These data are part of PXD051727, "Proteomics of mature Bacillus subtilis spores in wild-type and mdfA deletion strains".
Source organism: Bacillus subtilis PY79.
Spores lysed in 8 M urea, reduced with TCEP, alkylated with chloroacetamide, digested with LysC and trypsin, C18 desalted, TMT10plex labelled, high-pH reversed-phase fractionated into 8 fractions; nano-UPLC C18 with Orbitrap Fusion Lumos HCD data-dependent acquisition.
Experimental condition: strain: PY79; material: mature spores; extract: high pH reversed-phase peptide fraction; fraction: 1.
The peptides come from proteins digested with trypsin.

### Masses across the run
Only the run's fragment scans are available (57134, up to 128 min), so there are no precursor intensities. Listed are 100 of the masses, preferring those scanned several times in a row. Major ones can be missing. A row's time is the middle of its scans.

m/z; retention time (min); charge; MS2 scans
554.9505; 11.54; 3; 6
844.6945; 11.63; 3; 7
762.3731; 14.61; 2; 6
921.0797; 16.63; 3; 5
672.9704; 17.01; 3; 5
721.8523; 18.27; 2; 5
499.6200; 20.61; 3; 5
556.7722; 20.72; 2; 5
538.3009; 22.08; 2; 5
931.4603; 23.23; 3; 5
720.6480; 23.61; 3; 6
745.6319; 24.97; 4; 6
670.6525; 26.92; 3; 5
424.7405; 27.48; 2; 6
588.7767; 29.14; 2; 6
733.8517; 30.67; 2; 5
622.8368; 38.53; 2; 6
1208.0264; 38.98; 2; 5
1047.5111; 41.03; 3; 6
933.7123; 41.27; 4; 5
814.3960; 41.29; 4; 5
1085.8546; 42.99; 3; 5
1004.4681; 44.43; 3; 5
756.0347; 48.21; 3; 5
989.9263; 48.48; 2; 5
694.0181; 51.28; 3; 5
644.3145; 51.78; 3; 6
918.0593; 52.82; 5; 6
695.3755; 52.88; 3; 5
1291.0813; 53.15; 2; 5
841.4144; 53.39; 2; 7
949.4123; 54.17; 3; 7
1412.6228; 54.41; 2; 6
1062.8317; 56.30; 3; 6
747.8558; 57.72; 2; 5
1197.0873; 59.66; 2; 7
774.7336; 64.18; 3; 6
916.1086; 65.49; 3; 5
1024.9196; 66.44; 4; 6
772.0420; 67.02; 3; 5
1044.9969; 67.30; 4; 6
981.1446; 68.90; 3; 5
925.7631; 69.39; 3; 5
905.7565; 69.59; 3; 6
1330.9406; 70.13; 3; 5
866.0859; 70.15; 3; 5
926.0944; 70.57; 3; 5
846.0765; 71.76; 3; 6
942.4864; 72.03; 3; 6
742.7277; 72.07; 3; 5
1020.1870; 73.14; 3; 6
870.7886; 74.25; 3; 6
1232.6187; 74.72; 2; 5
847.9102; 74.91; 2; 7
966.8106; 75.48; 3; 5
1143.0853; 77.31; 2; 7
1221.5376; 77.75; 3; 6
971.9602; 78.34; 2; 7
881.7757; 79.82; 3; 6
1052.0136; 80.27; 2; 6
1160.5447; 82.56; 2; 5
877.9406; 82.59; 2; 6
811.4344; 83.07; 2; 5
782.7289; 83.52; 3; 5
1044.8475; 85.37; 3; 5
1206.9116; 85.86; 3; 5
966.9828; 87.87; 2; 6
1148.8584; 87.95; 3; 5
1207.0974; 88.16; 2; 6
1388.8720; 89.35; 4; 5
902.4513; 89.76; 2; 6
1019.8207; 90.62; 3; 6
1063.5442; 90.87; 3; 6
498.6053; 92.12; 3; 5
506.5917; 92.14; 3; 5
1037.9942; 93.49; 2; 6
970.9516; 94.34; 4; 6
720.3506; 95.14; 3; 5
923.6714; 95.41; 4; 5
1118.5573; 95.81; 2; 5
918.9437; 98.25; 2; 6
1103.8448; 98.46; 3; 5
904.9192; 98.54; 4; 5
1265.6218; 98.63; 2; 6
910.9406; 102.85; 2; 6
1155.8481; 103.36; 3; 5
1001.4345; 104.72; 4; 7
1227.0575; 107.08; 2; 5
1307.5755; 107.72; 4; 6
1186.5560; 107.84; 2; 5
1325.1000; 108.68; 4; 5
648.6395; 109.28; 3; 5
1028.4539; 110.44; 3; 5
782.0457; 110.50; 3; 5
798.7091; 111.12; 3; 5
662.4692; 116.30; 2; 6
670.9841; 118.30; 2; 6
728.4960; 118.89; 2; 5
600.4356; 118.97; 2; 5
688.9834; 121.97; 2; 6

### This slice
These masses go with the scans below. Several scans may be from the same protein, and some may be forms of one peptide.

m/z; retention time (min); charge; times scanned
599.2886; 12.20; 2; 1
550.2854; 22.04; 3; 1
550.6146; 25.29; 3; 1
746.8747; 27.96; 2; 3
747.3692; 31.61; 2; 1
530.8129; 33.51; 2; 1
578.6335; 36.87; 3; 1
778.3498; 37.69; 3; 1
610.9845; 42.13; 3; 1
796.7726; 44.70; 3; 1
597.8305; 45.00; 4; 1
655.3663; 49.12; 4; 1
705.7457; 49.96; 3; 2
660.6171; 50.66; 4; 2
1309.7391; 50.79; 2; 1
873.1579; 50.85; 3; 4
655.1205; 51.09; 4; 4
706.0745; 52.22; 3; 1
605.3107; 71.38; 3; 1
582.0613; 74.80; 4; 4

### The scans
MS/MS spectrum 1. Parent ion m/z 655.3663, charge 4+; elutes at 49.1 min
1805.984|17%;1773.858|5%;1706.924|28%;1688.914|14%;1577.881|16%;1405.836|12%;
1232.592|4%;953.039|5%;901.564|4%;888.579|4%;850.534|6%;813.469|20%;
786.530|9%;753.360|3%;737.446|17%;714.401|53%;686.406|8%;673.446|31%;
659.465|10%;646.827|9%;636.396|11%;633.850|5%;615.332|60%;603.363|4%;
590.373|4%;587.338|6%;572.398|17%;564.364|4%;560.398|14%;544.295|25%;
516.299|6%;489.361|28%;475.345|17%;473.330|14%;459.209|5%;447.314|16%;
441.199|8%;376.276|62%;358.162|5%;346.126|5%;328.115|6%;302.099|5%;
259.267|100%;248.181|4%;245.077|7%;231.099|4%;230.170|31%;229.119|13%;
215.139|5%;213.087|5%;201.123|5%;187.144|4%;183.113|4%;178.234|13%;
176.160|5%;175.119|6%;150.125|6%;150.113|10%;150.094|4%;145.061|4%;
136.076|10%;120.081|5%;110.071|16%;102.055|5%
First choice: [TMT6plex]-AGGEAVVVQ[Deamidated]GDVTK[TMT6plex]EEDVK[TMT6plex] [probable]
Source protein: Glucose 1-dehydrogenase (gdh, P12310)
Ions assigned:
1805.984|17% (y12);1773.858|5% (?);1706.924|28% (y11);1688.914|14% (y11-H2O);1577.881|16% (y10);1405.836|12% (y8);
1232.592|4% (?);953.039|5% (y13²⁺);901.564|4% (?);888.579|4% (?);850.534|6% (?);813.469|20% (b7);
786.530|9% (?);753.360|3% (?);737.446|17% (?);714.401|53% (b6);686.406|8% (a6);673.446|31% (?);
659.465|10% (?);646.827|9% (?);636.396|11% (?);633.850|5% (?);615.332|60% (b5);603.363|4% (y6²⁺);
590.373|4% (y3);587.338|6% (a5);572.398|17% (?);564.364|4% (?);560.398|14% (?);544.295|25% (b4);
516.299|6% (a4);489.361|28% (?);475.345|17% (y2);473.330|14% (?);459.209|5% (?);447.314|16% (?);
441.199|8% (?);376.276|62% (y1);358.162|5% (?);346.126|5% (?);328.115|6% (?);302.099|5% (int. Q[Deamidated]GD);
259.267|100% (?);248.181|4% (?);245.077|7% (?);231.099|4% (?);230.170|31% (whole tag);229.119|13% (?);
215.139|5% (?);213.087|5% (?);201.123|5% (?);187.144|4% (?);183.113|4% (?);178.234|13% (?);
176.160|5% (?);175.119|6% (?);150.125|6% (?);150.113|10% (?);150.094|4% (?);145.061|4% (?);
136.076|10% (?);120.081|5% (?);110.071|16% (?);102.055|5% (imm E)

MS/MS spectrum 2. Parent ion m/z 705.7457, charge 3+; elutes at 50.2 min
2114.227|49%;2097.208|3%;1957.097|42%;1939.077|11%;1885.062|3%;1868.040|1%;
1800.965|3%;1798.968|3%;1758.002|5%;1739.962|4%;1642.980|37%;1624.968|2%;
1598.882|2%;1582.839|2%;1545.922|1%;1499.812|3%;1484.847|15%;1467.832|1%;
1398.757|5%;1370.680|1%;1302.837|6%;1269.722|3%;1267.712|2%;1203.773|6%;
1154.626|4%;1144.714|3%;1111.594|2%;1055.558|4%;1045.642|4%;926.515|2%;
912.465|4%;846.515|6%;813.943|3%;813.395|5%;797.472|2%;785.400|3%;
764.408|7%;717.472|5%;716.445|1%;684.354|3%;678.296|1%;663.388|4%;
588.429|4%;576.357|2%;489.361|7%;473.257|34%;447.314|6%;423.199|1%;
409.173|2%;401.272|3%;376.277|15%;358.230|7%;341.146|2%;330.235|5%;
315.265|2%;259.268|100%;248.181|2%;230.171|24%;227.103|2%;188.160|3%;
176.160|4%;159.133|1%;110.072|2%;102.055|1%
First choice: [TMT6plex]-QDPNEVK[TMT6plex]EEVIK[TMT6plex] [confident]
Source protein: Glucose 1-dehydrogenase (gdh, P12310)
Ions assigned:
2114.227|49% (?);2097.208|3% (?);1957.097|42% (?);1939.077|11% (?);1885.062|3% (?);1868.040|1% (?);
1800.965|3% (?);1798.968|3% (?);1758.002|5% (y11);1739.962|4% (b11);1642.980|37% (y10);1624.968|2% (y10-H2O);
1598.882|2% (?);1582.839|2% (?);1545.922|1% (y9);1499.812|3% (?);1484.847|15% (?);1467.832|1% (?);
1398.757|5% (b8);1370.680|1% (?);1302.837|6% (y7);1269.722|3% (b7);1267.712|2% (?);1203.773|6% (y6);
1154.626|4% (?);1144.714|3% (?);1111.594|2% (?);1055.558|4% (?);1045.642|4% (?);926.515|2% (int. PNEVK[TMT6plex]E);
912.465|4% (b6);846.515|6% (y5);813.943|3% (b10²⁺);813.395|5% (b5);797.472|2% (int. PNEVK[TMT6plex]);785.400|3% (a5);
764.408|7% (b9²⁺);717.472|5% (y4);716.445|1% (y8²⁺);684.354|3% (b4);678.296|1% (?);663.388|4% (?);
588.429|4% (y3);576.357|2% (?);489.361|7% (y2);473.257|34% (b2);447.314|6% (?);423.199|1% (?);
409.173|2% (?);401.272|3% (?);376.277|15% (y1);358.230|7% (b1);341.146|2% (int. PNE);330.235|5% (a1);
315.265|2% (?);259.268|100% (?);248.181|2% (?);230.171|24% (whole tag);227.103|2% (?);188.160|3% (?);
176.160|4% (?);159.133|1% (?);110.072|2% (?);102.055|1% (imm E)

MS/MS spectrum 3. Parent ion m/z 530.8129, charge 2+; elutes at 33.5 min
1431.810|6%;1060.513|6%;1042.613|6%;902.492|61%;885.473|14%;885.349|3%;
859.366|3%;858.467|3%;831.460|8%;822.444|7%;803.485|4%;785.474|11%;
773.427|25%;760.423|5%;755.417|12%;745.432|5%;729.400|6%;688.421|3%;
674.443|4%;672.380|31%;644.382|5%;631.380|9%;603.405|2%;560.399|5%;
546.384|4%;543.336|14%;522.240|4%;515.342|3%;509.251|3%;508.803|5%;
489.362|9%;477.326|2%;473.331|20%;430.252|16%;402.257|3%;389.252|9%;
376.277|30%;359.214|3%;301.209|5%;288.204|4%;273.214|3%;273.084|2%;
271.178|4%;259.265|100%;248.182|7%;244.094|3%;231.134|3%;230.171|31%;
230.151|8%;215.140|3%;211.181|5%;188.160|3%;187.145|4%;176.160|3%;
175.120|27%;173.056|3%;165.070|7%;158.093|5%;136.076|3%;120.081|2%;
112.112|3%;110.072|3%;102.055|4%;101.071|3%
First choice: [TMT6plex]-AEIETIR [confident]
Source protein: DNA topoisomerase 4 subunit A (parC, Q45066)
Ions assigned:
1431.810|6% (?);1060.513|6% (?);1042.613|6% (?);902.492|61% (?);885.473|14% (?);885.349|3% (?);
859.366|3% (?);858.467|3% (?);831.460|8% (?);822.444|7% (?);803.485|4% (?);785.474|11% (?);
773.427|25% (b5);760.423|5% (y6);755.417|12% (b5-H2O);745.432|5% (a5);729.400|6% (?);688.421|3% (?);
674.443|4% (?);672.380|31% (b4);644.382|5% (a4);631.380|9% (y5);603.405|2% (?);560.399|5% (?);
546.384|4% (?);543.336|14% (b3);522.240|4% (?);515.342|3% (a3);509.251|3% (?);508.803|5% (?);
489.362|9% (?);477.326|2% (?);473.331|20% (?);430.252|16% (b2);402.257|3% (a2);389.252|9% (y3);
376.277|30% (?);359.214|3% (?);301.209|5% (b1);288.204|4% (y2);273.214|3% (a1);273.084|2% (?);
271.178|4% (y2-NH3);259.265|100% (?);248.182|7% (?);244.094|3% (?);231.134|3% (?);230.171|31% (whole tag);
230.151|8% (?);215.140|3% (?);211.181|5% (?);188.160|3% (?);187.145|4% (?);176.160|3% (?);
175.120|27% (y1);173.056|3% (?);165.070|7% (?);158.093|5% (y1-NH3);136.076|3% (?);120.081|2% (?);
112.112|3% (?);110.072|3% (?);102.055|4% (imm E);101.071|3% (?)

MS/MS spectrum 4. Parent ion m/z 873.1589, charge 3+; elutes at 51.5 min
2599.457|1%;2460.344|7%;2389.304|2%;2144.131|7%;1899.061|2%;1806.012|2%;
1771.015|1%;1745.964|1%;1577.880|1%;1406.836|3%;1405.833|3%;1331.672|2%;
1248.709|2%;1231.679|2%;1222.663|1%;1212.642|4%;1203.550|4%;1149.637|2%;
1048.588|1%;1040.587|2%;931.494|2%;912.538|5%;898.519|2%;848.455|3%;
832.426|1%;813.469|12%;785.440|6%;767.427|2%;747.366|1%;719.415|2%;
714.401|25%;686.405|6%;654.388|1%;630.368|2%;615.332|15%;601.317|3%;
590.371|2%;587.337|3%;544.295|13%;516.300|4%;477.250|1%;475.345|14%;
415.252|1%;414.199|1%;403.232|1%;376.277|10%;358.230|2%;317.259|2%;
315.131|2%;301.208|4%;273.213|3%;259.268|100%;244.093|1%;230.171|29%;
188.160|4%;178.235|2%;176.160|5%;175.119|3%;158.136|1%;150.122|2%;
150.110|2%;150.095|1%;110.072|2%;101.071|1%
Compared with scan 1, the neutral mass is about 0.98 Da lighter. The peaks in common include scan 1's b5, b6, b7, y1, y2, y3, y8 and y10.
First choice: [TMT6plex]-AGGEAVVVQGDVTK[TMT6plex]EEDVK[TMT6plex] [confident]
Source protein: Glucose 1-dehydrogenase (gdh, P12310)
Ions assigned:
2599.457|1% (?);2460.344|7% (?);2389.304|2% (?);2144.131|7% (?);1899.061|2% (b15);1806.012|2% (?);
1771.015|1% (?);1745.964|1% (?);1577.880|1% (y10);1406.836|3% (y8 M+1);1405.833|3% (y8);1331.672|2% (?);
1248.709|2% (?);1231.679|2% (?);1222.663|1% (?);1212.642|4% (b11);1203.550|4% (?);1149.637|2% (?);
1048.588|1% (?);1040.587|2% (b9);931.494|2% (?);912.538|5% (b8);898.519|2% (?);848.455|3% (y5);
832.426|1% (?);813.469|12% (b7);785.440|6% (?);767.427|2% (?);747.366|1% (?);719.415|2% (y4);
714.401|25% (b6);686.405|6% (a6);654.388|1% (?);630.368|2% (?);615.332|15% (b5);601.317|3% (?);
590.371|2% (y3);587.337|3% (a5);544.295|13% (b4);516.300|4% (a4);477.250|1% (?);475.345|14% (y2);
415.252|1% (b3);414.199|1% (?);403.232|1% (?);376.277|10% (y1);358.230|2% (b2);317.259|2% (?);
315.131|2% (int. GGEA);301.208|4% (b1);273.213|3% (a1);259.268|100% (?);244.093|1% (int. GGE);230.171|29% (whole tag);
188.160|4% (?);178.235|2% (?);176.160|5% (?);175.119|3% (?);158.136|1% (?);150.122|2% (?);
150.110|2% (?);150.095|1% (?);110.072|2% (?);101.071|1% (imm Q)

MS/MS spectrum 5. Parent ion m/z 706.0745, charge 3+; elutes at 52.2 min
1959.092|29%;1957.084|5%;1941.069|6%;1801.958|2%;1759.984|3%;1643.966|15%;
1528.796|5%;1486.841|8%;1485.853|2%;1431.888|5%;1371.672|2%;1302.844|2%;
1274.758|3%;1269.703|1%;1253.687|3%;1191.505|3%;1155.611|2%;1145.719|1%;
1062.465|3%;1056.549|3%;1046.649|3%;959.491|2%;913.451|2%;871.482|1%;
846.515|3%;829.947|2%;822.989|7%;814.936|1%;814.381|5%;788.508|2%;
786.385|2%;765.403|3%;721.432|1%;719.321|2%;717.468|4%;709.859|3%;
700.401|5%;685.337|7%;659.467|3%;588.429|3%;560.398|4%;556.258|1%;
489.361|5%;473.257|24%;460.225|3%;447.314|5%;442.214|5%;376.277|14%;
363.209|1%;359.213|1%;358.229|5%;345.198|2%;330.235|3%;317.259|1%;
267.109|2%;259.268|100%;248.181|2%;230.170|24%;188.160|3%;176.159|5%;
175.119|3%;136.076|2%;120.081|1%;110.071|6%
Relative to scan 2, the neutral mass is about 0.99 Da heavier. The peaks in common include that scan's b1, b2, y1, y2, y3, y4, y5 and y7. Shifted by that mass: scan 2's b4 to 685.337, b5 to 814.381, b6 to 913.451, y10 to 1643.966.
First choice: [TMT6plex]-QDPN[Deamidated]EVK[TMT6plex]EEVIK[TMT6plex] [confident]
Source protein: Glucose 1-dehydrogenase (gdh, P12310)
Ions assigned:
1959.092|29% (?);1957.084|5% (?);1941.069|6% (?);1801.958|2% (?);1759.984|3% (?);1643.966|15% (y10);
1528.796|5% (b9);1486.841|8% (?);1485.853|2% (?);1431.888|5% (y8);1371.672|2% (?);1302.844|2% (y7);
1274.758|3% (?);1269.703|1% (?);1253.687|3% (b7-NH3);1191.505|3% (?);1155.611|2% (?);1145.719|1% (?);
1062.465|3% (?);1056.549|3% (?);1046.649|3% (?);959.491|2% (?);913.451|2% (b6);871.482|1% (y11-NH3²⁺);
846.515|3% (y5);829.947|2% (?);822.989|7% (?);814.936|1% (?);814.381|5% (b5);788.508|2% (?);
786.385|2% (a5);765.403|3% (?);721.432|1% (?);719.321|2% (?);717.468|4% (y4);709.859|3% (?);
700.401|5% (parent-NH3³⁺);685.337|7% (b4);659.467|3% (?);588.429|3% (y3);560.398|4% (?);556.258|1% (?);
489.361|5% (y2);473.257|24% (b2);460.225|3% (?);447.314|5% (?);442.214|5% (?);376.277|14% (y1);
363.209|1% (?);359.213|1% (?);358.229|5% (b1);345.198|2% (?);330.235|3% (a1);317.259|1% (?);
267.109|2% (?);259.268|100% (?);248.181|2% (?);230.170|24% (whole tag);188.160|3% (?);176.159|5% (?);
175.119|3% (?);136.076|2% (?);120.081|1% (?);110.071|6% (?)

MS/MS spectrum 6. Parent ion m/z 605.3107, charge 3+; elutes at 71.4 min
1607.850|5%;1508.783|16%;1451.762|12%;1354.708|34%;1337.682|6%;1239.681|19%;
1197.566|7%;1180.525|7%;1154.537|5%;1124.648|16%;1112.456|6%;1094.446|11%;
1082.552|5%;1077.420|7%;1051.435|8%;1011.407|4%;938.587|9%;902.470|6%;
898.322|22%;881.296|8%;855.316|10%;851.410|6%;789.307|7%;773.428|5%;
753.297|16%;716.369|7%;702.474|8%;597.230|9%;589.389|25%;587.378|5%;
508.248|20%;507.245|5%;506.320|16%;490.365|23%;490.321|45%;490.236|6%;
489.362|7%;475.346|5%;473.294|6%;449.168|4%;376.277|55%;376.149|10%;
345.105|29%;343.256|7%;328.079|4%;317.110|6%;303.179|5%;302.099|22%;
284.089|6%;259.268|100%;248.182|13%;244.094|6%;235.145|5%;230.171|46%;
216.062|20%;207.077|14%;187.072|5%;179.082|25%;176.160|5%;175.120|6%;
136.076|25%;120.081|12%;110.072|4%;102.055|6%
First choice: unknown

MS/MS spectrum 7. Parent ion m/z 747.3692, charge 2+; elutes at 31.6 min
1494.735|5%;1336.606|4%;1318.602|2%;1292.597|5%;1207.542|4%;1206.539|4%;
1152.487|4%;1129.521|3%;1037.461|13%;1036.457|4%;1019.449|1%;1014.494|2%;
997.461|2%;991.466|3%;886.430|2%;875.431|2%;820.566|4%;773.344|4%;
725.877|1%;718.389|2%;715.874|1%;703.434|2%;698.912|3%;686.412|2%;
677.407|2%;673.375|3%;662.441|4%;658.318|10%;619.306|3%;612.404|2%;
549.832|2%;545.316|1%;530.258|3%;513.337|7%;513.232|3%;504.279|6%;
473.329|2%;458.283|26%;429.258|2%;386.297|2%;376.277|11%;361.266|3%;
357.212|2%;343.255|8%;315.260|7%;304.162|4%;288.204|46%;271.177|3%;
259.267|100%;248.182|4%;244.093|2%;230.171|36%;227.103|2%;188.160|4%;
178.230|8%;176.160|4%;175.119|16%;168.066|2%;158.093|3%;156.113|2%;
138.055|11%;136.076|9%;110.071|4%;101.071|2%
First choice: [TMT6plex]-LN[Deamidated]SQSDDTDIR [confident]
Source protein: ATP synthase epsilon chain (atpC, P37812)
Ions assigned:
1494.735|5% (?);1336.606|4% (?);1318.602|2% (?);1292.597|5% (?);1207.542|4% (b9 M+1);1206.539|4% (b9);
1152.487|4% (?);1129.521|3% (?);1037.461|13% (?);1036.457|4% (y9);1019.449|1% (?);1014.494|2% (?);
997.461|2% (?);991.466|3% (?);886.430|2% (?);875.431|2% (b6);820.566|4% (?);773.344|4% (?);
725.877|1% (?);718.389|2% (?);715.874|1% (?);703.434|2% (?);698.912|3% (?);686.412|2% (?);
677.407|2% (?);673.375|3% (b4);662.441|4% (?);658.318|10% (?);619.306|3% (y5);612.404|2% (?);
549.832|2% (?);545.316|1% (b3);530.258|3% (?);513.337|7% (?);513.232|3% (?);504.279|6% (y4);
473.329|2% (?);458.283|26% (b2);429.258|2% (?);386.297|2% (?);376.277|11% (?);361.266|3% (?);
357.212|2% (?);343.255|8% (b1);315.260|7% (a1);304.162|4% (?);288.204|46% (y2);271.177|3% (y2-NH3);
259.267|100% (?);248.182|4% (?);244.093|2% (?);230.171|36% (whole tag);227.103|2% (?);188.160|4% (?);
178.230|8% (?);176.160|4% (?);175.119|16% (y1);168.066|2% (?);158.093|3% (y1-NH3);156.113|2% (?);
138.055|11% (?);136.076|9% (?);110.071|4% (?);101.071|2% (imm Q)

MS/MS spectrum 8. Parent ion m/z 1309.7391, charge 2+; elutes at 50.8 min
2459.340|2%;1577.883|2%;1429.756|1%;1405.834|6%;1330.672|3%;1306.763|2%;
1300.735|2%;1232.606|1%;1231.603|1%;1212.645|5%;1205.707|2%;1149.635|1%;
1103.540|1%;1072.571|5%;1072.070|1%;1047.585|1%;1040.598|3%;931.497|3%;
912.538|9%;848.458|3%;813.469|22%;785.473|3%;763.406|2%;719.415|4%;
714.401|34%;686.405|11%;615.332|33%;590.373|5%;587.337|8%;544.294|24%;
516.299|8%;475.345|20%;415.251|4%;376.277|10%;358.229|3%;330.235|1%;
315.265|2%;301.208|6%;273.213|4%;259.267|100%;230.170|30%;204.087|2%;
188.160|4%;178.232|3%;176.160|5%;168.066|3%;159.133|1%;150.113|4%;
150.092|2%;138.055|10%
First choice: [TMT6plex]-AGGEAVVVQGDVTK[TMT6plex]EEDVK[TMT6plex] via the M+1 peak [confident]
Source protein: Glucose 1-dehydrogenase (gdh, P12310)
Ions assigned:
2459.340|2% (?);1577.883|2% (y10);1429.756|1% (?);1405.834|6% (y8);1330.672|3% (?);1306.763|2% (y7);
1300.735|2% (parent-NH3²⁺);1232.606|1% (?);1231.603|1% (?);1212.645|5% (b11);1205.707|2% (y6);1149.635|1% (?);
1103.540|1% (?);1072.571|5% (b17²⁺ M+1);1072.070|1% (b17²⁺);1047.585|1% (?);1040.598|3% (b9);931.497|3% (?);
912.538|9% (b8);848.458|3% (y5);813.469|22% (b7);785.473|3% (a7);763.406|2% (?);719.415|4% (y4);
714.401|34% (b6);686.405|11% (a6);615.332|33% (b5);590.373|5% (y3);587.337|8% (a5);544.294|24% (b4);
516.299|8% (a4);475.345|20% (y2);415.251|4% (b3);376.277|10% (y1);358.229|3% (b2);330.235|1% (a2);
315.265|2% (?);301.208|6% (b1);273.213|4% (a1);259.267|100% (?);230.170|30% (whole tag);204.087|2% (?);
188.160|4% (?);178.232|3% (?);176.160|5% (?);168.066|3% (?);159.133|1% (?);150.113|4% (?);
150.092|2% (?);138.055|10% (?)

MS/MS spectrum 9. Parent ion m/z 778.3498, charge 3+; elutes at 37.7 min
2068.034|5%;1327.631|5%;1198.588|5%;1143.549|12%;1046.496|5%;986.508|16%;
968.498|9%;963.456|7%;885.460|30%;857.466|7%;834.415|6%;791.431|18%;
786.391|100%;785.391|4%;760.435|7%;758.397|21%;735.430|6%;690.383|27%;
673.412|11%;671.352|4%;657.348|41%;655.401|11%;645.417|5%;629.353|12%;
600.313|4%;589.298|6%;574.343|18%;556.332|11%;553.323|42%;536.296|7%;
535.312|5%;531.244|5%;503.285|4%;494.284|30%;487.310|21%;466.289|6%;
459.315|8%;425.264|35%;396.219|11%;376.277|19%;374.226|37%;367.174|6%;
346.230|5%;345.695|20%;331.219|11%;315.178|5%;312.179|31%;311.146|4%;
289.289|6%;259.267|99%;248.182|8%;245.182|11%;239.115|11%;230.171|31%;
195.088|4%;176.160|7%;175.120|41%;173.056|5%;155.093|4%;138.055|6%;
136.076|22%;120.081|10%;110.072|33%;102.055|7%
First choice: unassigned

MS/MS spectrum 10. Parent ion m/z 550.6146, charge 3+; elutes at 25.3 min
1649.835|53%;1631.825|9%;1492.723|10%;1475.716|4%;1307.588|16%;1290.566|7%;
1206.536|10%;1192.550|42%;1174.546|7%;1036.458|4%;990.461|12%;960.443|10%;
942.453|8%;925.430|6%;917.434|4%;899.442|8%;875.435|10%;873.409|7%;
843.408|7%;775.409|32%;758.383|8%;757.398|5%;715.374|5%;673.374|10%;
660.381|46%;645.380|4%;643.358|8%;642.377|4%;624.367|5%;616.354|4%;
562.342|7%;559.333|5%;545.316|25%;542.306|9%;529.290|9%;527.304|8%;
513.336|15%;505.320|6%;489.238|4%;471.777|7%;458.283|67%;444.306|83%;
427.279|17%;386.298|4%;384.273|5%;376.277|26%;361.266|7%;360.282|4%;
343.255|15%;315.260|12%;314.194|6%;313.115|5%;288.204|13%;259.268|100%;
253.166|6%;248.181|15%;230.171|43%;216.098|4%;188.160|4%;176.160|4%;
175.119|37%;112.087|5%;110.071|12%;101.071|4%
Compared with scan 7, this peptide measures about 156.10 Da heavier. The peaks in common include scan 7's b1, b2, b3, b4, b6, b9 and y1. Shifted by that mass: scan 7's y2 to 444.306 (y3 here), y4 to 660.381 (y5 here), y5 to 775.409 (y6 here), y9 to 1192.550 (y10 here).
First choice: [TMT6plex]-LN[Deamidated]SQSDDTDIRR [confident]
Source protein: ATP synthase epsilon chain (atpC, P37812)
Ions assigned:
1649.835|53% (parent);1631.825|9% (?);1492.723|10% (?);1475.716|4% (b11);1307.588|16% (y11);1290.566|7% (y11-NH3);
1206.536|10% (b9);1192.550|42% (y10);1174.546|7% (y10-H2O);1036.458|4% (?);990.461|12% (b7);960.443|10% (y8-NH3);
942.453|8% (?);925.430|6% (?);917.434|4% (?);899.442|8% (?);875.435|10% (b6);873.409|7% (y7-NH3);
843.408|7% (?);775.409|32% (y6);758.383|8% (y6-NH3);757.398|5% (y6-H2O);715.374|5% (?);673.374|10% (b4);
660.381|46% (y5);645.380|4% (a4);643.358|8% (y5-NH3);642.377|4% (?);624.367|5% (?);616.354|4% (?);
562.342|7% (?);559.333|5% (y4);545.316|25% (b3);542.306|9% (y4-NH3);529.290|9% (?);527.304|8% (b3-H2O);
513.336|15% (?);505.320|6% (?);489.238|4% (y8²⁺);471.777|7% (?);458.283|67% (b2);444.306|83% (y3);
427.279|17% (y3-NH3);386.298|4% (?);384.273|5% (?);376.277|26% (?);361.266|7% (?);360.282|4% (?);
343.255|15% (b1);315.260|12% (a1);314.194|6% (y2-NH3);313.115|5% (?);288.204|13% (?);259.268|100% (?);
253.166|6% (?);248.181|15% (?);230.171|43% (whole tag);216.098|4% (int. SQ);188.160|4% (?);176.160|4% (?);
175.119|37% (y1);112.087|5% (imm R-NH3);110.071|12% (?);101.071|4% (imm Q)

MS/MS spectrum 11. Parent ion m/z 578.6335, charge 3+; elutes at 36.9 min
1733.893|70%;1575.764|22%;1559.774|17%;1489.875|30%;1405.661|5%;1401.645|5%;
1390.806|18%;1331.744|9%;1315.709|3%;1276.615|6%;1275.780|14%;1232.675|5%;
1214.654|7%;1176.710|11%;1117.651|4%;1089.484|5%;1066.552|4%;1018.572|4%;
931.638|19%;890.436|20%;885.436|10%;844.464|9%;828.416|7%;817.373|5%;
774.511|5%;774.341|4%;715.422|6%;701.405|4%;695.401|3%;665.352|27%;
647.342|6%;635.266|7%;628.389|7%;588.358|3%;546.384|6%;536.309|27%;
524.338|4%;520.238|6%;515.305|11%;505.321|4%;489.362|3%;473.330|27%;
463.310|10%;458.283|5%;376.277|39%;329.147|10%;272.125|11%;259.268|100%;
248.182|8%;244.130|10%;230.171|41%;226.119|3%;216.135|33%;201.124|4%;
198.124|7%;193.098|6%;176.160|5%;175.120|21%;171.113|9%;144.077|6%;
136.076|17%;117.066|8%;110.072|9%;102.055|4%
First choice: [TMT6plex]-VEGISEVRDETDR [confident]
Source protein: DNA topoisomerase 4 subunit A (parC, Q45066)
Ions assigned:
1733.893|70% (parent);1575.764|22% (?);1559.774|17% (b12);1489.875|30% (?);1405.661|5% (y12);1401.645|5% (?);
1390.806|18% (?);1331.744|9% (?);1315.709|3% (?);1276.615|6% (y11);1275.780|14% (?);1232.675|5% (?);
1214.654|7% (b9);1176.710|11% (?);1117.651|4% (?);1089.484|5% (y9-NH3);1066.552|4% (?);1018.572|4% (?);
931.638|19% (?);890.436|20% (y7);885.436|10% (?);844.464|9% (b6);828.416|7% (?);817.373|5% (?);
774.511|5% (?);774.341|4% (y6-NH3);715.422|6% (b5);701.405|4% (?);695.401|3% (?);665.352|27% (?);
647.342|6% (?);635.266|7% (y5);628.389|7% (b4);588.358|3% (?);546.384|6% (?);536.309|27% (?);
524.338|4% (?);520.238|6% (y4);515.305|11% (b3);505.321|4% (?);489.362|3% (?);473.330|27% (?);
463.310|10% (?);458.283|5% (b2);376.277|39% (?);329.147|10% (?);272.125|11% (?);259.268|100% (?);
248.182|8% (?);244.130|10% (?);230.171|41% (whole tag);226.119|3% (?);216.135|33% (?);201.124|4% (?);
198.124|7% (?);193.098|6% (?);176.160|5% (?);175.120|21% (y1);171.113|9% (?);144.077|6% (?);
136.076|17% (?);117.066|8% (?);110.072|9% (?);102.055|4% (imm E)

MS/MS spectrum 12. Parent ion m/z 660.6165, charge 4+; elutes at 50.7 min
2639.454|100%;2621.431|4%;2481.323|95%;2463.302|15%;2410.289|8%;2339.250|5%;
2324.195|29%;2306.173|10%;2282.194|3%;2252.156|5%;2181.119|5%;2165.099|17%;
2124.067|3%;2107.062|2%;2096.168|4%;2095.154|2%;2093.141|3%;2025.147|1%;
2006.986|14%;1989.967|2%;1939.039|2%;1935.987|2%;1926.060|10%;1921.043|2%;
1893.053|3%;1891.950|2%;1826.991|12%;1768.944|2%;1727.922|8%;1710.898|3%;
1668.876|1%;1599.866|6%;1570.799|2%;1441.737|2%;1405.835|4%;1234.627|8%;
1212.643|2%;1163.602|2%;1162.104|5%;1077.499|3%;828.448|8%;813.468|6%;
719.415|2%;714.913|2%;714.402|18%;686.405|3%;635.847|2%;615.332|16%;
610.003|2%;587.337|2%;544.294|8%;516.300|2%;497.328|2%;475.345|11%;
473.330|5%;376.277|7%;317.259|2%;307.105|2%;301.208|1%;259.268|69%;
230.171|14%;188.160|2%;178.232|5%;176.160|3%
Against scan 4, this peptide measures about 21.98 Da heavier. The peaks in common include scan 4's b4, b5, b6, b7, y1, y2, y4 and y8. Shifted by that mass: that scan's b11 to 1234.627, b15 to 1921.043, y10 to 1599.866.
First choice: [TMT6plex]-AGGEAVVVQGDVTK[TMT6plex]EEDVK[TMT6plex] and a sodium ion in place of a proton (+21.982 Da), position not fixed by the fragments [probable]
Source protein: Glucose 1-dehydrogenase (gdh, P12310)
Ions assigned:
2639.454|100% (parent);2621.431|4% (?);2481.323|95% (?);2463.302|15% (?);2410.289|8% (?);2339.250|5% (y18);
2324.195|29% (?);2306.173|10% (?);2282.194|3% (?);2252.156|5% (?);2181.119|5% (?);2165.099|17% (b17);
2124.067|3% (?);2107.062|2% (?);2096.168|4% (y15);2095.154|2% (?);2093.141|3% (?);2025.147|1% (y14);
2006.986|14% (?);1989.967|2% (?);1939.039|2% (?);1935.987|2% (?);1926.060|10% (y13);1921.043|2% (b15);
1893.053|3% (a15);1891.950|2% (?);1826.991|12% (y12);1768.944|2% (?);1727.922|8% (y11);1710.898|3% (y11-NH3);
1668.876|1% (?);1599.866|6% (y10);1570.799|2% (?);1441.737|2% (?);1405.835|4% (y8);1234.627|8% (b11);
1212.643|2% (?);1163.602|2% (?);1162.104|5% (?);1077.499|3% (?);828.448|8% (?);813.468|6% (b7);
719.415|2% (y4);714.913|2% (?);714.402|18% (b6);686.405|3% (a6);635.847|2% (?);615.332|16% (b5);
610.003|2% (?);587.337|2% (a5);544.294|8% (b4);516.300|2% (a4);497.328|2% (?);475.345|11% (y2);
473.330|5% (?);376.277|7% (y1);317.259|2% (?);307.105|2% (?);301.208|1% (b1);259.268|69% (?);
230.171|14% (whole tag);188.160|2% (?);178.232|5% (?);176.160|3% (?)

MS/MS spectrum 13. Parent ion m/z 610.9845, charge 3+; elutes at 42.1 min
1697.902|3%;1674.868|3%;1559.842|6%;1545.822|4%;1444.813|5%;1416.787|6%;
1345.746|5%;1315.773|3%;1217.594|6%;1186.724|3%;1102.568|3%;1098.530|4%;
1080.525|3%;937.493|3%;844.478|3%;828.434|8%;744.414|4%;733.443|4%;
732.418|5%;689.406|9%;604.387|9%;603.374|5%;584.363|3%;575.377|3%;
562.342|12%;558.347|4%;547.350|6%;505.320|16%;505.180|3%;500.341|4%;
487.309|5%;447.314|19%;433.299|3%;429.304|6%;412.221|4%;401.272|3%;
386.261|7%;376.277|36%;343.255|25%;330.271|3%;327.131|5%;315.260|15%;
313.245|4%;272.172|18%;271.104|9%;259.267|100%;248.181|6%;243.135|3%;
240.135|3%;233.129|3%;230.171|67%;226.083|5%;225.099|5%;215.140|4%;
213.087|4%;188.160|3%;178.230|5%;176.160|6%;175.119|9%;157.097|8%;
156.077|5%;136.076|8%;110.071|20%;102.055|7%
First choice: [TMT6plex]-IPYEPK[TMT6plex]EEN[Deamidated]HD via the M+1 peak [likely]
Source protein: Sensor histidine kinase MalK (malK, O05250), if the peptide is right
Ions assigned:
1697.902|3% (?);1674.868|3% (?);1559.842|6% (b9);1545.822|4% (?);1444.813|5% (b8);1416.787|6% (?);
1345.746|5% (?);1315.773|3% (b7);1217.594|6% (?);1186.724|3% (b6);1102.568|3% (?);1098.530|4% (y7);
1080.525|3% (y7-H2O);937.493|3% (?);844.478|3% (?);828.434|8% (?);744.414|4% (?);733.443|4% (?);
732.418|5% (b4);689.406|9% (?);604.387|9% (?);603.374|5% (b3);584.363|3% (?);575.377|3% (a3);
562.342|12% (?);558.347|4% (?);547.350|6% (?);505.320|16% (?);505.180|3% (?);500.341|4% (?);
487.309|5% (?);447.314|19% (?);433.299|3% (?);429.304|6% (?);412.221|4% (?);401.272|3% (?);
386.261|7% (?);376.277|36% (?);343.255|25% (b1);330.271|3% (?);327.131|5% (?);315.260|15% (a1);
313.245|4% (?);272.172|18% (?);271.104|9% (y2);259.267|100% (?);248.181|6% (?);243.135|3% (?);
240.135|3% (?);233.129|3% (?);230.171|67% (whole tag);226.083|5% (?);225.099|5% (?);215.140|4% (?);
213.087|4% (?);188.160|3% (?);178.230|5% (?);176.160|6% (?);175.119|9% (?);157.097|8% (?);
156.077|5% (?);136.076|8% (imm Y);110.071|20% (imm H);102.055|7% (imm E)

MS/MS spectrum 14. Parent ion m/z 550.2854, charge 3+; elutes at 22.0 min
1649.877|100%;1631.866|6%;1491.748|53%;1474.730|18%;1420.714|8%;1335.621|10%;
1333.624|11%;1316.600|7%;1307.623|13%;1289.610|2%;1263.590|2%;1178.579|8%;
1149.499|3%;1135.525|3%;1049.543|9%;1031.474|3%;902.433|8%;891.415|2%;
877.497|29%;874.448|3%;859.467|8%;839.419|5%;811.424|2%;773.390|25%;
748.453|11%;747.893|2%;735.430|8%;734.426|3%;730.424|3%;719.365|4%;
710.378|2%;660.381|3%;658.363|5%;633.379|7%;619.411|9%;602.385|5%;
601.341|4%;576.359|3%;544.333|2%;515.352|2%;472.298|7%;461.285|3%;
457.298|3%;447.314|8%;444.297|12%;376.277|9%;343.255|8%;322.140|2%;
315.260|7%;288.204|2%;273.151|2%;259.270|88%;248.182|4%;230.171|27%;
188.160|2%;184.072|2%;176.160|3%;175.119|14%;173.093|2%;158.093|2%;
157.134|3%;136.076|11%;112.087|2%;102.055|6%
Against scan 10, the neutral mass is about 0.99 Da lighter. Shared peaks include scan 10's b1, y1 and y5. Shifted by that mass: scan 10's b2 to 457.298, b3 to 544.333, b6 to 874.448, b11 to 1474.730.
First choice: [TMT6plex]-LNSQSDDTDIRR [probable]
Source protein: ATP synthase epsilon chain (atpC, P37812)
Ions assigned:
1649.877|100% (?);1631.866|6% (?);1491.748|53% (?);1474.730|18% (b11);1420.714|8% (?);1335.621|10% (?);
1333.624|11% (?);1316.600|7% (?);1307.623|13% (?);1289.610|2% (?);1263.590|2% (?);1178.579|8% (?);
1149.499|3% (?);1135.525|3% (?);1049.543|9% (?);1031.474|3% (?);902.433|8% (?);891.415|2% (?);
877.497|29% (?);874.448|3% (b6);859.467|8% (?);839.419|5% (?);811.424|2% (?);773.390|25% (?);
748.453|11% (?);747.893|2% (?);735.430|8% (?);734.426|3% (?);730.424|3% (?);719.365|4% (?);
710.378|2% (?);660.381|3% (y5);658.363|5% (?);633.379|7% (?);619.411|9% (?);602.385|5% (?);
601.341|4% (?);576.359|3% (?);544.333|2% (b3);515.352|2% (?);472.298|7% (?);461.285|3% (?);
457.298|3% (b2);447.314|8% (?);444.297|12% (?);376.277|9% (?);343.255|8% (b1);322.140|2% (?);
315.260|7% (a1);288.204|2% (?);273.151|2% (?);259.270|88% (?);248.182|4% (?);230.171|27% (whole tag);
188.160|2% (?);184.072|2% (?);176.160|3% (?);175.119|14% (y1);173.093|2% (?);158.093|2% (y1-NH3);
157.134|3% (?);136.076|11% (?);112.087|2% (imm R-NH3);102.055|6% (?)

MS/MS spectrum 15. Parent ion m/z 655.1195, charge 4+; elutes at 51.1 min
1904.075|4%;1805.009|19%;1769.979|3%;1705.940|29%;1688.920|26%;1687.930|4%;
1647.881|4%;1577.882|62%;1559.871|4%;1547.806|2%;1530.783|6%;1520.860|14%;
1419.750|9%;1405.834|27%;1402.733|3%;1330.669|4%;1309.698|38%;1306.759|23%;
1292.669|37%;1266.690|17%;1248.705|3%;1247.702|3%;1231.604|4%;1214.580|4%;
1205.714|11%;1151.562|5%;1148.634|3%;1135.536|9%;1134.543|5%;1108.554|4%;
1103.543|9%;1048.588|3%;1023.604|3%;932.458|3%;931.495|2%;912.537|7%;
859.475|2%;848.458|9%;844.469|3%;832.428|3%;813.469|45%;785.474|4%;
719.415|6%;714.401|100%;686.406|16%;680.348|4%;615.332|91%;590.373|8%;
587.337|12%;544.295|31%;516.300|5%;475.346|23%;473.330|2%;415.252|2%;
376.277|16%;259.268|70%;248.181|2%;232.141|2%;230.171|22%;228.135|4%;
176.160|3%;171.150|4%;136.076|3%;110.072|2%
Same neutral mass as scan 4, in a different charge state and at about the same time. Recurring here: scan 4's b8, y1, y2, y3, y4, y5, y8 and y10.
First choice: [TMT6plex]-AGGEAVVVQGDVTK[TMT6plex]EEDVK[TMT6plex] [confident]
Source protein: Glucose 1-dehydrogenase (gdh, P12310)
Ions assigned:
1904.075|4% (y13);1805.009|19% (y12);1769.979|3% (?);1705.940|29% (y11);1688.920|26% (y11-NH3);1687.930|4% (y11-H2O);
1647.881|4% (?);1577.882|62% (y10);1559.871|4% (y10-H2O);1547.806|2% (?);1530.783|6% (?);1520.860|14% (y9);
1419.750|9% (?);1405.834|27% (y8);1402.733|3% (?);1330.669|4% (?);1309.698|38% (?);1306.759|23% (y7);
1292.669|37% (?);1266.690|17% (?);1248.705|3% (?);1247.702|3% (?);1231.604|4% (?);1214.580|4% (?);
1205.714|11% (y6);1151.562|5% (?);1148.634|3% (?);1135.536|9% (?);1134.543|5% (?);1108.554|4% (?);
1103.543|9% (?);1048.588|3% (?);1023.604|3% (?);932.458|3% (?);931.495|2% (?);912.537|7% (b8);
859.475|2% (?);848.458|9% (y5);844.469|3% (y11-H2O²⁺);832.428|3% (?);813.469|45% (b7);785.474|4% (a7);
719.415|6% (y4);714.401|100% (b6);686.406|16% (a6);680.348|4% (?);615.332|91% (b5);590.373|8% (y3);
587.337|12% (a5);544.295|31% (b4);516.300|5% (a4);475.346|23% (y2);473.330|2% (?);415.252|2% (b3);
376.277|16% (y1);259.268|70% (?);248.181|2% (?);232.141|2% (?);230.171|22% (whole tag);228.135|4% (int. VQ);
176.160|3% (?);171.150|4% (?);136.076|3% (?);110.072|2% (?)

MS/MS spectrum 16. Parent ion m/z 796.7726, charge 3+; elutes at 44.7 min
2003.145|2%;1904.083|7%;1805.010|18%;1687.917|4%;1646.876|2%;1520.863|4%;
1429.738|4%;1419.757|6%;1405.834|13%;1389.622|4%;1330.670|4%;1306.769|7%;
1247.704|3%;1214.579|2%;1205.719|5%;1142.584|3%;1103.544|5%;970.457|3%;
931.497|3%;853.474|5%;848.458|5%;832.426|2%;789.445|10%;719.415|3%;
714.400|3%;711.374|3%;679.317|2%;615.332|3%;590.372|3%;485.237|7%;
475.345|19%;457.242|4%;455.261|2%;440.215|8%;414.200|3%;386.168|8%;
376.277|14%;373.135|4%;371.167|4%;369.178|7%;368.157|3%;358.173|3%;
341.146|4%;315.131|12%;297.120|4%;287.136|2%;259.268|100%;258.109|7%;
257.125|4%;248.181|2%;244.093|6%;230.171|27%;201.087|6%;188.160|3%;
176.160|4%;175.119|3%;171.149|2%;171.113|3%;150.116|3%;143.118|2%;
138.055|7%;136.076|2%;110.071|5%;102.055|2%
Compared with scan 15, the neutral mass is about 229.15 Da lighter. The peaks in common include that scan's y4, y5, y6, y7, y8, y9, y12 and y13. Shifted by that mass: scan 15's b6 to 485.237.
First choice: AGGEAVVVQGDVTK[TMT6plex]EEDVK[TMT6plex] [confident]
Source protein: Glucose 1-dehydrogenase (gdh, P12310)
Ions assigned:
2003.145|2% (y14);1904.083|7% (y13);1805.010|18% (y12);1687.917|4% (y11-H2O);1646.876|2% (?);1520.863|4% (y9);
1429.738|4% (?);1419.757|6% (?);1405.834|13% (y8);1389.622|4% (?);1330.670|4% (?);1306.769|7% (y7);
1247.704|3% (?);1214.579|2% (?);1205.719|5% (y6);1142.584|3% (?);1103.544|5% (?);970.457|3% (?);
931.497|3% (?);853.474|5% (y11²⁺);848.458|5% (y5);832.426|2% (?);789.445|10% (y10²⁺);719.415|3% (y4);
714.400|3% (?);711.374|3% (?);679.317|2% (?);615.332|3% (?);590.372|3% (y3);485.237|7% (b6);
475.345|19% (y2);457.242|4% (a6);455.261|2% (?);440.215|8% (?);414.200|3% (?);386.168|8% (b5);
376.277|14% (y1);373.135|4% (?);371.167|4% (?);369.178|7% (?);368.157|3% (b5-H2O);358.173|3% (a5);
341.146|4% (?);315.131|12% (b4);297.120|4% (b4-H2O);287.136|2% (a4);259.268|100% (?);258.109|7% (int. GEA);
257.125|4% (?);248.181|2% (?);244.093|6% (int. GGE);230.171|27% (whole tag);201.087|6% (?);188.160|3% (?);
176.160|4% (?);175.119|3% (?);171.149|2% (?);171.113|3% (?);150.116|3% (?);143.118|2% (?);
138.055|7% (?);136.076|2% (?);110.071|5% (?);102.055|2% (imm E)

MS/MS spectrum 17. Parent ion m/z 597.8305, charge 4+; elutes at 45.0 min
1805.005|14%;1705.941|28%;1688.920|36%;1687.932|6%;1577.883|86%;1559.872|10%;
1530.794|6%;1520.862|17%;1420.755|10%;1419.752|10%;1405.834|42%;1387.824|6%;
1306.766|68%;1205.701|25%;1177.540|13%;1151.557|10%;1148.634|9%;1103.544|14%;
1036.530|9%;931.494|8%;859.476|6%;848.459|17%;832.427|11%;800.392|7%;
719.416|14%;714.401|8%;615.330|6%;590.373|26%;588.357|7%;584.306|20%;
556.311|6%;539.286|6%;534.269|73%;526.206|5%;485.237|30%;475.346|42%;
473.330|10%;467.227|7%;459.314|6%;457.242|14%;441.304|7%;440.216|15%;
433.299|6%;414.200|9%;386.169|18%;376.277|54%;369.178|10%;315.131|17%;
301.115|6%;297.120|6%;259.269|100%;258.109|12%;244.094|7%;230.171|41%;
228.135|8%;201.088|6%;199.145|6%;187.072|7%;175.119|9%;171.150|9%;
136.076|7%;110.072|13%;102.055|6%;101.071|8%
Same neutral mass as scan 16, at another charge and at about the same time. Recurring here: scan 16's y2, y3, y4, y5, y7, y8, y9 and y12.
First choice: AGGEAVVVQGDVTK[TMT6plex]EEDVK[TMT6plex] [confident]
Source protein: Glucose 1-dehydrogenase (gdh, P12310)
Ions assigned:
1805.005|14% (y12);1705.941|28% (y11);1688.920|36% (y11-NH3);1687.932|6% (y11-H2O);1577.883|86% (y10);1559.872|10% (y10-H2O);
1530.794|6% (?);1520.862|17% (y9);1420.755|10% (?);1419.752|10% (?);1405.834|42% (y8);1387.824|6% (y8-H2O);
1306.766|68% (y7);1205.701|25% (?);1177.540|13% (?);1151.557|10% (?);1148.634|9% (?);1103.544|14% (?);
1036.530|9% (?);931.494|8% (?);859.476|6% (?);848.459|17% (y5);832.427|11% (?);800.392|7% (?);
719.416|14% (y4);714.401|8% (?);615.330|6% (?);590.373|26% (y3);588.357|7% (int. TK[TMT6plex]E);584.306|20% (b7);
556.311|6% (a7);539.286|6% (?);534.269|73% (?);526.206|5% (?);485.237|30% (b6);475.346|42% (y2);
473.330|10% (?);467.227|7% (b6-H2O);459.314|6% (int. TK[TMT6plex]);457.242|14% (a6);441.304|7% (int. TK[TMT6plex]-H2O);440.216|15% (?);
433.299|6% (?);414.200|9% (?);386.169|18% (b5);376.277|54% (y1);369.178|10% (?);315.131|17% (b4);
301.115|6% (int. QGD);297.120|6% (b4-H2O);259.269|100% (?);258.109|12% (int. GEA);244.094|7% (int. GGE);230.171|41% (whole tag);
228.135|8% (int. VQ);201.088|6% (int. EA);199.145|6% (int. VV);187.072|7% (int. GE);175.119|9% (?);171.150|9% (int. VV-CO);
136.076|7% (?);110.072|13% (?);102.055|6% (imm E);101.071|8% (a2)

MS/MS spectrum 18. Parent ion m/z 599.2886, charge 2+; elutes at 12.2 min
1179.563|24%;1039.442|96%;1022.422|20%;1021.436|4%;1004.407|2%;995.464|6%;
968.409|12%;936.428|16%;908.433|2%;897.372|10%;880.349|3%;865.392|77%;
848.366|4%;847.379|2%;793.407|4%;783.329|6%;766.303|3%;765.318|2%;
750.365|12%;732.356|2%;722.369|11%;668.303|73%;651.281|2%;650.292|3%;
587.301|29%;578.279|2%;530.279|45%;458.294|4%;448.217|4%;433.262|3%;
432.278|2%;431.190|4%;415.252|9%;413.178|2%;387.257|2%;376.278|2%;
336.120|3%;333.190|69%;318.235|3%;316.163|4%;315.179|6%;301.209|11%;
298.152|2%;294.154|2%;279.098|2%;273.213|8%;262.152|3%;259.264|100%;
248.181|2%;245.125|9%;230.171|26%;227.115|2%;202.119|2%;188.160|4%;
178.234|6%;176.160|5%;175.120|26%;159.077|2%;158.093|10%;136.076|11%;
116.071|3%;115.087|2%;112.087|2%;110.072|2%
First choice: [TMT6plex]-ANDGYDASR [confident]
Source protein: UPF0354 protein YtpQ (ytpQ, O34496)
Ions assigned:
1179.563|24% (?);1039.442|96% (?);1022.422|20% (?);1021.436|4% (?);1004.407|2% (?);995.464|6% (?);
968.409|12% (?);936.428|16% (b7);908.433|2% (a7);897.372|10% (y8);880.349|3% (y8-NH3);865.392|77% (b6);
848.366|4% (b6-NH3);847.379|2% (b6-H2O);793.407|4% (?);783.329|6% (y7);766.303|3% (y7-NH3);765.318|2% (y7-H2O);
750.365|12% (b5);732.356|2% (b5-H2O);722.369|11% (a5);668.303|73% (y6);651.281|2% (y6-NH3);650.292|3% (y6-H2O);
587.301|29% (b4);578.279|2% (?);530.279|45% (b3);458.294|4% (?);448.217|4% (y4);433.262|3% (?);
432.278|2% (?);431.190|4% (y4-NH3);415.252|9% (b2);413.178|2% (?);387.257|2% (a2);376.278|2% (?);
336.120|3% (int. DGY);333.190|69% (y3);318.235|3% (?);316.163|4% (y3-NH3);315.179|6% (y3-H2O);301.209|11% (b1);
298.152|2% (?);294.154|2% (?);279.098|2% (int. YD);273.213|8% (a1);262.152|3% (y2);259.264|100% (?);
248.181|2% (?);245.125|9% (y2-NH3);230.171|26% (whole tag);227.115|2% (?);202.119|2% (?);188.160|4% (?);
178.234|6% (?);176.160|5% (?);175.120|26% (y1);159.077|2% (int. AS);158.093|10% (y1-NH3);136.076|11% (imm Y);
116.071|3% (?);115.087|2% (?);112.087|2% (imm R-NH3);110.072|2% (?)

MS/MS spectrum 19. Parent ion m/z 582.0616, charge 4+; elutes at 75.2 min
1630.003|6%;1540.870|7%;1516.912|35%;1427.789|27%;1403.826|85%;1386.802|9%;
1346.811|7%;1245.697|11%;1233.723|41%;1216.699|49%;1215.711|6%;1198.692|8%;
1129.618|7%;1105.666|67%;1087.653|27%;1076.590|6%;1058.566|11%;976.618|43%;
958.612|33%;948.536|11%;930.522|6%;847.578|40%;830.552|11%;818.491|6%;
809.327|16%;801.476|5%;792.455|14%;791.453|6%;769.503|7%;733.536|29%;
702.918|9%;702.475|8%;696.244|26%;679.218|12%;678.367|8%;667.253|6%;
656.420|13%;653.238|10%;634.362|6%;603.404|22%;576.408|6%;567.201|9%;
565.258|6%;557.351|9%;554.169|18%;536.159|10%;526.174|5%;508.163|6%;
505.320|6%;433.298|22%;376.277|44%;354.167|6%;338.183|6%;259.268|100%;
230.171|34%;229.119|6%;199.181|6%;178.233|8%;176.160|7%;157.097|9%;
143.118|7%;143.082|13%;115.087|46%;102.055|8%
First choice: none found

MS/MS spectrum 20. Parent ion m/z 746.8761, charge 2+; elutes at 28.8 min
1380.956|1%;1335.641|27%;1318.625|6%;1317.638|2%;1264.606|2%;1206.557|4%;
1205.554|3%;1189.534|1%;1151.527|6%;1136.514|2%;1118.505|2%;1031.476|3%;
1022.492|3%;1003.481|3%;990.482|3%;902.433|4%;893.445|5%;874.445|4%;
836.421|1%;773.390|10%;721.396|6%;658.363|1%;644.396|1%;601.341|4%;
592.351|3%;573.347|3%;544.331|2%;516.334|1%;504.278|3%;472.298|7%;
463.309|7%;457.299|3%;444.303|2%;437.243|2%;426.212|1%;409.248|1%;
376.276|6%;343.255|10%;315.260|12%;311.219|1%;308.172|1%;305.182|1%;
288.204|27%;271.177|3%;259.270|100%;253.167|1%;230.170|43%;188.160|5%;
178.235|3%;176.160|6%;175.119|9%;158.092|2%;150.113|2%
Compared with scan 7, this peptide measures about 0.99 Da lighter. The peaks in common include that scan's b1, y1, y2 and y4. Shifted by that mass: scan 7's b2 to 457.299, b3 to 544.331, b6 to 874.445, b9 to 1205.554.
First choice: [TMT6plex]-LNSQSDDTDIR [confident]
Source protein: ATP synthase epsilon chain (atpC, P37812)
Ions assigned:
1380.956|1% (?);1335.641|27% (?);1318.625|6% (b10);1317.638|2% (?);1264.606|2% (?);1206.557|4% (b9 M+1);
1205.554|3% (b9);1189.534|1% (?);1151.527|6% (?);1136.514|2% (?);1118.505|2% (?);1031.476|3% (?);
1022.492|3% (?);1003.481|3% (?);990.482|3% (?);902.433|4% (?);893.445|5% (?);874.445|4% (b6);
836.421|1% (?);773.390|10% (?);721.396|6% (?);658.363|1% (?);644.396|1% (?);601.341|4% (?);
592.351|3% (?);573.347|3% (?);544.331|2% (b3);516.334|1% (a3);504.278|3% (y4);472.298|7% (?);
463.309|7% (?);457.299|3% (b2);444.303|2% (?);437.243|2% (?);426.212|1% (?);409.248|1% (?);
376.276|6% (?);343.255|10% (b1);315.260|12% (a1);311.219|1% (?);308.172|1% (?);305.182|1% (?);
288.204|27% (y2);271.177|3% (y2-NH3);259.270|100% (?);253.167|1% (?);230.170|43% (whole tag);188.160|5% (?);
178.235|3% (?);176.160|6% (?);175.119|9% (y1);158.092|2% (y1-NH3);150.113|2% (?)
Further peaks fit a co-eluting peptide: [TMT6plex]-IEEGDEESK[TMT6plex], charge 2, m/z 747.39; its peaks: 376.276 y1 | 463.309 y2 | 472.298 b2 | 592.351 y3 | 601.341 b3 | 658.363 b4 | 721.396 y4 | 773.390 b5 | 836.421 y5 | 893.445 y6 | 902.433 b6 | 1022.492 y7 | 1031.476 b7 | 1118.505 b8 | 1151.527 y8

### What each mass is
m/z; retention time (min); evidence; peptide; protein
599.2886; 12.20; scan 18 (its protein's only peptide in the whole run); [TMT6plex]-ANDGYDASR; ytpQ (rests on one peptide)
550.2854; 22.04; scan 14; [TMT6plex]-LNSQSDDTDIRR; atpC
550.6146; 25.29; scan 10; [TMT6plex]-LN[Deamidated]SQSDDTDIRR; atpC
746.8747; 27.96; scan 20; [TMT6plex]-LNSQSDDTDIR; atpC
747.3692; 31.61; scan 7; [TMT6plex]-LN[Deamidated]SQSDDTDIR; atpC
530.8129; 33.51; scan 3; [TMT6plex]-AEIETIR; parC
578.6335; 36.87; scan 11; [TMT6plex]-VEGISEVRDETDR; parC
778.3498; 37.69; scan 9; unassigned; -
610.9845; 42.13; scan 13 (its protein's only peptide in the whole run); [TMT6plex]-IPYEPK[TMT6plex]EEN[Deamidated]HD via the M+1 peak (uncertain); malK, if the peptide is right (rests on one peptide)
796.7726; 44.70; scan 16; AGGEAVVVQGDVTK[TMT6plex]EEDVK[TMT6plex]; gdh
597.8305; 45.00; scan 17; AGGEAVVVQGDVTK[TMT6plex]EEDVK[TMT6plex]; gdh
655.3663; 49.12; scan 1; [TMT6plex]-AGGEAVVVQ[Deamidated]GDVTK[TMT6plex]EEDVK[TMT6plex]; gdh
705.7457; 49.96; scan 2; [TMT6plex]-QDPNEVK[TMT6plex]EEVIK[TMT6plex]; gdh
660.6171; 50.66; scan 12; [TMT6plex]-AGGEAVVVQGDVTK[TMT6plex]EEDVK[TMT6plex] plus a sodium ion in place of a proton (+21.982 Da), site not determined; gdh
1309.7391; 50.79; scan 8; [TMT6plex]-AGGEAVVVQGDVTK[TMT6plex]EEDVK[TMT6plex] via the M+1 peak; gdh
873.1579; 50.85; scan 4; [TMT6plex]-AGGEAVVVQGDVTK[TMT6plex]EEDVK[TMT6plex]; gdh
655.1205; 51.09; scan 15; [TMT6plex]-AGGEAVVVQGDVTK[TMT6plex]EEDVK[TMT6plex]; gdh
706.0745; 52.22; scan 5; [TMT6plex]-QDPN[Deamidated]EVK[TMT6plex]EEVIK[TMT6plex]; gdh
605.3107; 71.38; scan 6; unassigned; -
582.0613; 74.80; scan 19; unassigned; -

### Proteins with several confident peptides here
- Scans 1, 2, 4, 5, 8, 12, 15, 16 and 17: 2 peptides of Glucose 1-dehydrogenase (gdh, P12310). These scans cover residues 43-73 of its 261 residues.
- Scans 3 and 11: 2 peptides of DNA topoisomerase 4 subunit A (parC, Q45066). These scans cover residues 245-251 and 284-296 of its 806 residues.
- Scans 7, 10, 14 and 20: 2 peptides of ATP synthase epsilon chain (atpC, P37812). These scans cover residues 104-115 of its 132 residues.